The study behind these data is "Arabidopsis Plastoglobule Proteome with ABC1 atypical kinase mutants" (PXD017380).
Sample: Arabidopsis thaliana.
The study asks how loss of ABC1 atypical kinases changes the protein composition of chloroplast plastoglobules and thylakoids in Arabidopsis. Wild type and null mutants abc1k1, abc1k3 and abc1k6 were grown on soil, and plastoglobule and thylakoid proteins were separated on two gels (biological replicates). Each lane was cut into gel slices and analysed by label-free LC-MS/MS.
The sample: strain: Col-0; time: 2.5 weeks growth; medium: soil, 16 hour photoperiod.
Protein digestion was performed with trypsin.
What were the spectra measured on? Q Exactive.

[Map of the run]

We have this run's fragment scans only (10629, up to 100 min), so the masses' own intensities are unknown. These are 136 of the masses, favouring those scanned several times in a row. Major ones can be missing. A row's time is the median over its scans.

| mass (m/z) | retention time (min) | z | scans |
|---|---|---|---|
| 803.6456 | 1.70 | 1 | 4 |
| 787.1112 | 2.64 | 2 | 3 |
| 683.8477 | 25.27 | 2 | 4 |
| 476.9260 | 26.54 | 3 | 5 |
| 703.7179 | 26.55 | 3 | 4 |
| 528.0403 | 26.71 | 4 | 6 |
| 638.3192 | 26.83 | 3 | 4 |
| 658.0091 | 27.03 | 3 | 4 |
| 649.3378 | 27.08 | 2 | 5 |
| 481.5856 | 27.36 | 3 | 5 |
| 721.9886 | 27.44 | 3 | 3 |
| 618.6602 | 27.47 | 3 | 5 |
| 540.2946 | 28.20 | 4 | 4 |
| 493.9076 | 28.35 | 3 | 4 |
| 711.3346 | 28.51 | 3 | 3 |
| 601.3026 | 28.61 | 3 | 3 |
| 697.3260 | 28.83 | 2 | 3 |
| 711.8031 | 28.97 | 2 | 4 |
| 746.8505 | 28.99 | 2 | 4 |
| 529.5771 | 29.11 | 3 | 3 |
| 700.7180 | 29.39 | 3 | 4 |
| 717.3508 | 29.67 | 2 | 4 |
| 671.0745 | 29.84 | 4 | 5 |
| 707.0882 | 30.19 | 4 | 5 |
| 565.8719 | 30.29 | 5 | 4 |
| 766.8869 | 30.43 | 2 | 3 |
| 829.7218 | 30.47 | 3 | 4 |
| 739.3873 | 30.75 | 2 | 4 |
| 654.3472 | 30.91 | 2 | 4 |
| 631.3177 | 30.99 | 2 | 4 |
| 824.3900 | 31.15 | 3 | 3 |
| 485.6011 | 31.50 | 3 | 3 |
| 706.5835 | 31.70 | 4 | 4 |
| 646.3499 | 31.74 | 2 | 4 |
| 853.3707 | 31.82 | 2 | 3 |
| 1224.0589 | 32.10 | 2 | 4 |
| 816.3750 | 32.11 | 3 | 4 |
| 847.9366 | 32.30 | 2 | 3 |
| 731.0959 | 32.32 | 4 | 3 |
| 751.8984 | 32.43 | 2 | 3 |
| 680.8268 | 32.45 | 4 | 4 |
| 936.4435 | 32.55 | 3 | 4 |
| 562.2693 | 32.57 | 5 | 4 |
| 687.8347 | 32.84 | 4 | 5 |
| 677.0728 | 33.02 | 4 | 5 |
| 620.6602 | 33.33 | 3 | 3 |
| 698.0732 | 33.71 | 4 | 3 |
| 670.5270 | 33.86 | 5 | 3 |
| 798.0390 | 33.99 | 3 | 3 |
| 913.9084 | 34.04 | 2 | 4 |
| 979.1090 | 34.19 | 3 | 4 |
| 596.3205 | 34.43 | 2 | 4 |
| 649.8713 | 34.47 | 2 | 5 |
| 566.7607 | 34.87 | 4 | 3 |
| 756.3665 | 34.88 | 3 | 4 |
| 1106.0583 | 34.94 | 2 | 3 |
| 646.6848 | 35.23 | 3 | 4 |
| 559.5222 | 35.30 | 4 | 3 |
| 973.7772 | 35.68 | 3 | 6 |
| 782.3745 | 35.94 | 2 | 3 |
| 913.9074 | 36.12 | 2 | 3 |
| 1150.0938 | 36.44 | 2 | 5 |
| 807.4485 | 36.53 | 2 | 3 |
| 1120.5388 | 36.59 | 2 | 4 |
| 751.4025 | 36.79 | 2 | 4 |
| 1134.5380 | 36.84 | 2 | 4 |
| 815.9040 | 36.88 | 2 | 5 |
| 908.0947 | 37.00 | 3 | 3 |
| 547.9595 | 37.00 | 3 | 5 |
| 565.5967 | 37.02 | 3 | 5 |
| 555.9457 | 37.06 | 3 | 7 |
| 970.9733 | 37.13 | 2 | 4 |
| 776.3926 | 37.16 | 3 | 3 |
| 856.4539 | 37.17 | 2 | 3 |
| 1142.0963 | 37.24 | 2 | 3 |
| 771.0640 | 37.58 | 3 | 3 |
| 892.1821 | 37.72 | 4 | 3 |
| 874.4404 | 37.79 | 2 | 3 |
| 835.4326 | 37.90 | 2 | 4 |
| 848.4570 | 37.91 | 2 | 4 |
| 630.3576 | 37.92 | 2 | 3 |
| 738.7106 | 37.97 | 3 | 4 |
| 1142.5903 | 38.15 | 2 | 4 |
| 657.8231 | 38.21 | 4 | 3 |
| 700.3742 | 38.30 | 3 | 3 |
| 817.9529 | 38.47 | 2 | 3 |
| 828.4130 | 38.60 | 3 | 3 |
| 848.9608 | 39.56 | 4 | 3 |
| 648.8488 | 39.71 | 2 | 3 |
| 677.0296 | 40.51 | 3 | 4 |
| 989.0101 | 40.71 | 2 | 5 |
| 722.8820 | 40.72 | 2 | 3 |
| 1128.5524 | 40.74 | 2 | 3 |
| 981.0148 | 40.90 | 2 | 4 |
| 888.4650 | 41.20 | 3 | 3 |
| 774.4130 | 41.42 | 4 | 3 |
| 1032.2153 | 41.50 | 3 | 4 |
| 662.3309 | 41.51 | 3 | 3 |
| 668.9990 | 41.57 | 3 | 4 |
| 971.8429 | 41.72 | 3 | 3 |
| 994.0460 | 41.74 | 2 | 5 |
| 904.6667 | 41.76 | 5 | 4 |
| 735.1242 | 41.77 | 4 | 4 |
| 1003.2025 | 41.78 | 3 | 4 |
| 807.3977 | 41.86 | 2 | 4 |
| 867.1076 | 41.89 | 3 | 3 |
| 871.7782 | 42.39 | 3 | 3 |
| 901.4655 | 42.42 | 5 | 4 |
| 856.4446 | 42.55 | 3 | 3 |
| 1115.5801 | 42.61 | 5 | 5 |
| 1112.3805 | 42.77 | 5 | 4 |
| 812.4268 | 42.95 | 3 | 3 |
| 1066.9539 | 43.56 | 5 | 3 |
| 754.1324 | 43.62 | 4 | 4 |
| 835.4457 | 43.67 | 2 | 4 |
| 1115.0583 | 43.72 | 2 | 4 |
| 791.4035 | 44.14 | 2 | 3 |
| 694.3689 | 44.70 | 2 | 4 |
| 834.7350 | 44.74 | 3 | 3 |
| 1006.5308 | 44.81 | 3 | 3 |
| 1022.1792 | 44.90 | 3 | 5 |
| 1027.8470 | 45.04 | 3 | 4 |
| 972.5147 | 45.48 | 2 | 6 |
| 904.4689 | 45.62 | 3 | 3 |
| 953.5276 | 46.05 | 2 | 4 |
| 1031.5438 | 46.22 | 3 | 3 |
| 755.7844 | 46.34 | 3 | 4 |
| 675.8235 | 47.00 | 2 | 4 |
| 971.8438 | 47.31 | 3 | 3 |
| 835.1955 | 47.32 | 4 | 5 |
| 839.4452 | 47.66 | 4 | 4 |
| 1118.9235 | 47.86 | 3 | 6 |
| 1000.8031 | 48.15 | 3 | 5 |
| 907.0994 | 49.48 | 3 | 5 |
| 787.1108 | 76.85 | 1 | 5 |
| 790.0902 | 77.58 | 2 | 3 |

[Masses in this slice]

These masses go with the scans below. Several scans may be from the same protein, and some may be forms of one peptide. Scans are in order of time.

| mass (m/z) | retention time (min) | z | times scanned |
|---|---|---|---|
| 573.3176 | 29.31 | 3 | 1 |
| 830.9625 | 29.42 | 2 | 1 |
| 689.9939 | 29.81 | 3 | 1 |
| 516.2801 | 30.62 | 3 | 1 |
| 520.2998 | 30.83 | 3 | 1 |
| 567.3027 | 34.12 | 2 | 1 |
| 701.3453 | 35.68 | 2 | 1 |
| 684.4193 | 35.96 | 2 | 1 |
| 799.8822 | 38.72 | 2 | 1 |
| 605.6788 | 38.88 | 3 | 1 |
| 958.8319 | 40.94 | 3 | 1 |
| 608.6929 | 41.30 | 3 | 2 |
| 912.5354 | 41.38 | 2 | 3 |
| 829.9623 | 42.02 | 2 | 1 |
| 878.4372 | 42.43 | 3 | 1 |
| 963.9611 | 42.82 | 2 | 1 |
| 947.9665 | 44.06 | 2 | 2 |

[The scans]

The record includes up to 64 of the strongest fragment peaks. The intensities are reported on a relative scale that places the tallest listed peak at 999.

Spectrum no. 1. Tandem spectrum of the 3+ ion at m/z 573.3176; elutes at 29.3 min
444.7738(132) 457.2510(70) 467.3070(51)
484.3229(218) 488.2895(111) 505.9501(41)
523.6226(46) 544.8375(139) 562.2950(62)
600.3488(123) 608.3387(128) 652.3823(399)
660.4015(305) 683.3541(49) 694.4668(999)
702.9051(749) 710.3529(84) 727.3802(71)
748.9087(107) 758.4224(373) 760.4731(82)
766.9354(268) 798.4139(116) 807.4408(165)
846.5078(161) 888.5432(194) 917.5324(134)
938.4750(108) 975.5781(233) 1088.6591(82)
Rank 1: NAQTSQLSH[+57.0215]PLPVLR (confidence 90%)
Matched peaks:
694.47  y(6)
702.91  y(12)^2
652.38  y(11)^2
758.42  y(13)-NH3^2
766.94  y(13)^2
975.58  y(8)
484.32  y(4)
888.54  y(7)
544.84  y(9)^2
444.77  y(7)^2
600.35  y(10)-NH3^2
488.29  y(8)^2
1088.66  y(9)

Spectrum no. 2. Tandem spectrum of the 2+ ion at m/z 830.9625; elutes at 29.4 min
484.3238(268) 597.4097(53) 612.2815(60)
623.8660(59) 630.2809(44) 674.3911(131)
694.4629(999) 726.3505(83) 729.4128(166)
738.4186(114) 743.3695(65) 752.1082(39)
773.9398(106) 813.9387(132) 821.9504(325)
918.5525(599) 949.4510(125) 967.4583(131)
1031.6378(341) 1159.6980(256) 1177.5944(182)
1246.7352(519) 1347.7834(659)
Compared with scan 1, this peptide measures about 57.02 Da lighter. Shared peaks include scan 1's y(4) and y(6). Moved by the same mass, divided by the ion's charge: that scan's y(8) to 918.55, y(9) to 1031.64, y(11)^2 to 623.87, y(12)^2 to 674.39, y(13)^2 to 738.42.
Rank 1: NAQTSQLSHPLPVLR (confidence 99%)
Matched peaks:
694.46  y(6)
1347.78  y(12)
918.55  y(8)
1246.74  y(11)
1031.64  y(9)
821.95  prec-H2O^2
484.32  y(4)
1159.70  y(10)
1177.59  b(11)
729.41  y(13)-H2O^2
674.39  y(12)^2
967.46  b(9)
949.45  b(9)-H2O
738.42  y(13)^2
773.94  y(14)^2
726.35  b(7)-NH3
743.37  b(7)
612.28  b(6)-H2O
623.87  y(11)^2
597.41  y(5)
630.28  b(6)

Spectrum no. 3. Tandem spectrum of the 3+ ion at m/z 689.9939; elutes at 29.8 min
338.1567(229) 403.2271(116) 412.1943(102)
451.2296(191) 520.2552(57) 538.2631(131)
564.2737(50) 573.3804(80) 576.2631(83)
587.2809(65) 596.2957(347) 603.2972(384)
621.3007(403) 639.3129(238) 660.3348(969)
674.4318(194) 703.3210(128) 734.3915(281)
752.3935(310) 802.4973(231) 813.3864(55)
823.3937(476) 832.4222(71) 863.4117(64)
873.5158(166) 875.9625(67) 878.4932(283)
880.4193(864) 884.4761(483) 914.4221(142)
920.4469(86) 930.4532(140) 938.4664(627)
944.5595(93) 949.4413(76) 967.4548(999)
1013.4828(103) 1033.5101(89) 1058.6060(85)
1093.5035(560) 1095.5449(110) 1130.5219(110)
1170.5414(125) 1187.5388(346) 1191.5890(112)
Rank 1: AHELSTIEGYSGYGAEQGAK (confidence 99%)
Matched peaks:
967.45  y(10)
660.33  y(7)
880.42  y(9)
938.47  b(9)
823.39  y(8)
621.30  b(6)-H2O
1187.54  y(12)
752.39  b(7)
734.39  b(7)-H2O
639.31  b(6)
451.23  b(4)
930.45  y(18)^2
538.26  b(5)
1170.54  b(11)-H2O
403.23  y(4)
1130.52  y(11)
412.19  y(8)^2
920.45  b(9)-H2O
949.44  y(10)-H2O
863.41  b(8)-H2O
520.26  b(5)-H2O

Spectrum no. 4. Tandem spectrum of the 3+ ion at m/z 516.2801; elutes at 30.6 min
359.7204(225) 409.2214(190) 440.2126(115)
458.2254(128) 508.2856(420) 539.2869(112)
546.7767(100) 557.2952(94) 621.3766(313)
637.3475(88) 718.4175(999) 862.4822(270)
Rank 1: VQETVQGSPLVYAR (confidence 99%)
Matched peaks:
718.42  y(6)
508.29  y(4)
621.38  y(5)
862.48  y(8)
359.72  y(6)^2
409.22  y(3)
458.23  b(4)
440.21  b(4)-H2O
539.29  b(5)-H2O
557.30  b(5)

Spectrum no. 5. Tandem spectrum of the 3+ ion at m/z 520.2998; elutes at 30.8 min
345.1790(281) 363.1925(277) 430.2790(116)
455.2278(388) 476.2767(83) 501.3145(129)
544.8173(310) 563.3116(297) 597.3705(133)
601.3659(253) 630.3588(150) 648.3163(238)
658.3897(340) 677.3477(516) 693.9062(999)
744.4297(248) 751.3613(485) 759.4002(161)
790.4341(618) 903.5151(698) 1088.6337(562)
Rank 1: ATANIK[+57.0215]LLNSIESK (confidence 90%)
Matched peaks:
693.91  y(12)^2
903.52  y(8)
790.43  y(7)
1088.63  y(9)
677.35  y(6)
658.39  y(11)^2
544.82  y(9)^2
563.31  y(5)
345.18  y(3)-H2O
363.19  y(3)
601.37  y(10)^2
744.43  y(13)^2
476.28  y(4)

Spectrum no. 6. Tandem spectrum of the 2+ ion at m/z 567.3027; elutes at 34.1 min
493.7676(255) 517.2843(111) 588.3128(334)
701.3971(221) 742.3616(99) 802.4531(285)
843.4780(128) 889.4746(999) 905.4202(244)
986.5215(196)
Rank 1: FPSTLANLS[+27.9949]R (confidence 85%); alternatively none of these (confidence 15%)
Matched peaks:
889.47  y(8)
588.31  y(5)
802.45  y(7)
493.77  y(9)^2
701.40  y(6)
986.52  y(9)

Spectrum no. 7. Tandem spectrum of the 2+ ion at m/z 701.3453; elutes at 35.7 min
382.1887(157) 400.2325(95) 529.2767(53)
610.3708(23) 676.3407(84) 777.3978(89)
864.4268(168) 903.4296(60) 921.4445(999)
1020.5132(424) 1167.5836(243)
Rank 1: SFFVGSTFEGAPR (confidence 99%)
Matched peaks:
921.44  y(9)
1020.51  y(10)
1167.58  y(11)
864.43  y(8)
400.23  y(4)
777.40  y(7)
676.34  y(6)
903.43  y(9)-H2O
529.28  y(5)

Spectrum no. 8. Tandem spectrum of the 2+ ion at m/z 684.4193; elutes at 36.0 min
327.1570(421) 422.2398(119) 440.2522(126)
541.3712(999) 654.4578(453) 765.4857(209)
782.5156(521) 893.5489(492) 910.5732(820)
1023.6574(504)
Rank 1: AATTLQQLPALIK (confidence 90%)
Matched peaks:
541.37  y(5)
910.57  y(8)
782.52  y(7)
1023.66  y(9)
893.55  y(8)-NH3
654.46  y(6)
765.49  y(7)-NH3
440.25  b(5)-H2O

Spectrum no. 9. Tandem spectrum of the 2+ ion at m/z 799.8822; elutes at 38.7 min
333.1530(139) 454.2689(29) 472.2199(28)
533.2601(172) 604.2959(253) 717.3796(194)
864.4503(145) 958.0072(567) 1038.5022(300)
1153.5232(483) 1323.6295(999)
Rank 1: FQGLDC[+71.0371]FLAGDDVK (confidence 90%)
Matched peaks:
1323.63  y(12)
1153.52  y(10)
1038.50  y(9)
604.30  y(6)
717.38  y(7)
533.26  y(5)
864.45  y(8)
333.15  b(3)

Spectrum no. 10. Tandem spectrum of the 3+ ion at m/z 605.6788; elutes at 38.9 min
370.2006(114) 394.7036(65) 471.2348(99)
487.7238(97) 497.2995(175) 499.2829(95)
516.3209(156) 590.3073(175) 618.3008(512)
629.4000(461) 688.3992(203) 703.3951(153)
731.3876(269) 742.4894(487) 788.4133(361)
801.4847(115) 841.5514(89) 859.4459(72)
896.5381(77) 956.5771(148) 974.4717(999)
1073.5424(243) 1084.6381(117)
Rank 1: RAEGGFLGADVILQQLK (confidence 99%)
Matched peaks:
974.47  b(10)
618.30  b(6)
742.49  y(6)
629.40  y(5)
788.41  b(8)
731.39  b(7)
1073.54  b(11)
590.31  a(6)
516.32  y(4)
703.40  a(7)
956.58  y(8)
1084.64  y(10)
471.23  b(5)
499.28  y(4)-NH3
841.55  y(7)
859.45  b(9)
394.70  b(8)^2

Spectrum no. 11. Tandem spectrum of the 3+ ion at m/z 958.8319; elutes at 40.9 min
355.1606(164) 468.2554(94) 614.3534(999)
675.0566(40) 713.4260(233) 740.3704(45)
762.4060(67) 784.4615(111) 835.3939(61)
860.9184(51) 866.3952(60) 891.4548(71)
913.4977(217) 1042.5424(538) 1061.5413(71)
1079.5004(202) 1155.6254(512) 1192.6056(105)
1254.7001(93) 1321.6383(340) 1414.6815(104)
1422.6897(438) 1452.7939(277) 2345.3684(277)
Rank 1: LKEEYVEGMLETPTVIEEAVPEQLK (confidence 99%)
Matched peaks:
614.35  y(5)
1042.54  y(9)
1155.63  y(10)
1422.69  b(12)
1321.64  b(11)
1452.79  y(13)
713.43  y(6)
913.50  y(8)
1079.50  b(9)
355.16  PEQ internal
784.46  y(7)
1192.61  b(10)
1254.70  y(11)
891.45  b(7)
762.41  b(6)

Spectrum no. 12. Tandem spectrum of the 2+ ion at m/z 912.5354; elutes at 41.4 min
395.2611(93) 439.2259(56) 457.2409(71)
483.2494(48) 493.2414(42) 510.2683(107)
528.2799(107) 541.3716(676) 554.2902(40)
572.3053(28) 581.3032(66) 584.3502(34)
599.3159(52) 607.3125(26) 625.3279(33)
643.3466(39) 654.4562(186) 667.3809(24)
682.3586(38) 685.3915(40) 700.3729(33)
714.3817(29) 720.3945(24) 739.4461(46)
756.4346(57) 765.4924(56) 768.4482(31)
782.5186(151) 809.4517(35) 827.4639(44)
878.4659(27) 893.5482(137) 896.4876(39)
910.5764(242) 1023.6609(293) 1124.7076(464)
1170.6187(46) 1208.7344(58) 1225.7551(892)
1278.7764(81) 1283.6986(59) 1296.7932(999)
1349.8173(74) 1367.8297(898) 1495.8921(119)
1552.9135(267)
Relative to scan 8, the neutral mass is about 456.23 Da heavier. Shared peaks include scan 8's y(5), y(6), y(7), y(8) and y(9).
Rank 1: SALGQAATTLQQLPALIK (confidence 99%)
Matched peaks:
1296.79  y(12)
1367.83  y(13)
1225.76  y(11)
541.37  y(5)
1124.71  y(10)
1023.66  y(9)
1552.91  y(15)
910.58  y(8)
654.46  y(6)
782.52  y(7)
893.55  y(8)-NH3
1495.89  y(14)
528.28  b(6)
510.27  b(6)-H2O
1278.78  y(12)-H2O
1349.82  y(13)-H2O
457.24  b(5)
581.30  b(7)-H2O
1283.70  b(13)
1208.73  y(11)-NH3
765.49  y(7)-NH3
599.32  b(7)
739.45  y(14)-H2O^2
1170.62  b(12)
896.49  b(10)-H2O
682.36  b(8)-H2O
768.45  y(15)-NH3^2

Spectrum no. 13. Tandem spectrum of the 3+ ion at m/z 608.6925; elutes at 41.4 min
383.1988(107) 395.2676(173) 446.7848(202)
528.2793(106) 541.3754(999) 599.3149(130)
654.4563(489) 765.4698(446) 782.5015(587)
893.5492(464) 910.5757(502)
Same neutral mass as scan 12, at another charge and at about the same time. Recurring here: that scan's b(6), b(7), y(5), y(6) and y(8).
Rank 1: SALGQAATTLQQLPALIK (confidence 90%)
Matched peaks:
541.38  y(5)
910.58  y(8)
654.46  y(6)
893.55  y(8)-NH3
395.27  LPAL internal
599.31  b(7)
528.28  b(6)

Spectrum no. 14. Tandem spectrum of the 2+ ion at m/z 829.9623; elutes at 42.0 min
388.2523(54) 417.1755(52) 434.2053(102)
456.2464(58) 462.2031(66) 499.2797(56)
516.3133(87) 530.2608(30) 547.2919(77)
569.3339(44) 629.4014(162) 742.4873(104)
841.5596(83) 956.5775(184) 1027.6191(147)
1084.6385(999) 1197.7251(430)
Relative to scan 10, this peptide measures about 156.10 Da lighter. The peaks in common include scan 10's y(4), y(5), y(6), y(7), y(8) and y(10). Shifted by that mass: scan 10's b(6) to 462.20 (b(5) here).
Rank 1: AEGGFLGADVILQQLK (confidence 99%)
Matched peaks:
1084.64  y(10)
1197.73  y(11)
956.58  y(8)
629.40  y(5)
1027.62  y(9)
742.49  y(6)
434.21  a(5)
516.31  y(4)
841.56  y(7)
462.20  b(5)
499.28  y(4)-NH3
388.25  y(3)

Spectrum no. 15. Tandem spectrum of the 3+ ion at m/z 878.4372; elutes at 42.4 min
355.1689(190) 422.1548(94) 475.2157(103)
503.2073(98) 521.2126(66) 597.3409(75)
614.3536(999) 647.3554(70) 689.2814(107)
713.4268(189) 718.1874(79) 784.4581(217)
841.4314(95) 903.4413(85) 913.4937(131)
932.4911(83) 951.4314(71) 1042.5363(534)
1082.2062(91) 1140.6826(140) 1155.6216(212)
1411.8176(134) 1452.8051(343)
Compared with scan 11, this peptide measures about 241.18 Da lighter. Shared peaks include scan 11's y(5), y(6), y(7), y(8), y(9), y(10) and y(13). Moved by the same mass: that scan's b(10) to 951.43 (b(8) here).
Rank 1: EEYVEGMLETPTVIEEAVPEQLK (confidence 90%)
Matched peaks:
614.35  y(5)
1042.54  y(9)
1452.81  y(13)
784.46  y(7)
1155.62  y(10)
713.43  y(6)
913.49  y(8)
689.28  b(6)-H2O
503.21  b(4)-H2O
422.15  b(3)
951.43  b(8)

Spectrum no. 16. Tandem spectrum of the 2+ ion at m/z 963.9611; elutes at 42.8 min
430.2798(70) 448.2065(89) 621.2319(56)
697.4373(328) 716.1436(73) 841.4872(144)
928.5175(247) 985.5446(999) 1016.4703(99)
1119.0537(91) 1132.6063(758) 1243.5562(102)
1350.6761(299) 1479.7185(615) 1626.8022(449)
Rank 1: WNFEW[+31.9898]FGSGSPGLLAAR (confidence 90%)
Matched peaks:
985.54  y(11)
1132.61  y(12)
1479.72  y(14)
1626.80  y(15)
697.44  y(7)
1350.68  y(13)
928.52  y(10)
841.49  y(9)
448.21  b(3)
430.28  y(4)

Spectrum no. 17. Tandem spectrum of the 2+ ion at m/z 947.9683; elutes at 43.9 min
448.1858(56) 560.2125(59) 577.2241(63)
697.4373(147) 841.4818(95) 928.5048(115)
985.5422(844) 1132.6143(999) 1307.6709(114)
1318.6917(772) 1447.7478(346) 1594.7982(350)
Compared with scan 16, the neutral mass is about 31.99 Da lighter. Shared peaks include scan 16's y(7), y(9), y(11) and y(12). Moved by the same mass: that scan's y(13) to 1318.69, y(14) to 1447.75, y(15) to 1594.80.
Rank 1: WNFEWFGSGSPGLLAAR (confidence 99%)
Matched peaks:
1132.61  y(12)
985.54  y(11)
1318.69  y(13)
1594.80  y(15)
1447.75  y(14)
697.44  y(7)
841.48  y(9)
560.21  b(4)-NH3

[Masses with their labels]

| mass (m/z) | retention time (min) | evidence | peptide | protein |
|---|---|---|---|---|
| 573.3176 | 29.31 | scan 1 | NAQTSQLSH[+57.0215]PLPVLR | PGM48 |
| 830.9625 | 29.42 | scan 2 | NAQTSQLSHPLPVLR | PGM48 |
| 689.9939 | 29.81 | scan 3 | AHELSTIEGYSGYGAEQGAK | DAP |
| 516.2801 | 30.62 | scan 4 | VQETVQGSPLVYAR | PAP13 |
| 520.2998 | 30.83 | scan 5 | ATANIK[+57.0215]LLNSIESK | PAP13 |
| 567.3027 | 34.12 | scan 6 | FPSTLANLS[+27.9949]R | PAP13 |
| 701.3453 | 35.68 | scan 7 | SFFVGSTFEGAPR | hypothetical protein (A0A178W5M9) |
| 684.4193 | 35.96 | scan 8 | AATTLQQLPALIK | PAP13 |
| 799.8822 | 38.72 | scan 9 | FQGLDC[+71.0371]FLAGDDVK | At4g39970 |
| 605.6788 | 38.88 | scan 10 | RAEGGFLGADVILQQLK | GDCST |
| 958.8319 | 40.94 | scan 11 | LKEEYVEGMLETPTVIEEAVPEQLK | PAP13 |
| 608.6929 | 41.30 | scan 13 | SALGQAATTLQQLPALIK | PAP13 |
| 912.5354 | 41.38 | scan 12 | SALGQAATTLQQLPALIK | PAP13 |
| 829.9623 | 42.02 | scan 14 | AEGGFLGADVILQQLK | GDCST |
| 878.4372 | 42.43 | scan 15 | EEYVEGMLETPTVIEEAVPEQLK | PAP13 |
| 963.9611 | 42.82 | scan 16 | WNFEW[+31.9898]FGSGSPGLLAAR | PAP13 |
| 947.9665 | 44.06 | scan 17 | WNFEWFGSGSPGLLAAR | PAP13 |

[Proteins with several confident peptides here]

- Scans 4, 5, 6, 8, 11, 12, 13, 15, 16 and 17: 8 peptides of Probable plastid-lipid-associated protein 13, chloroplastic (PAP13, Q8S9M1). These scans cover residues 51-64, 127-143, 149-158, 170-183 and 198-240 of its 299 residues.
- Scans 10 and 14: 2 peptides of Aminomethyltransferase, mitochondrial (GDCST, O65396). These scans cover residues 302-318 of its 408 residues.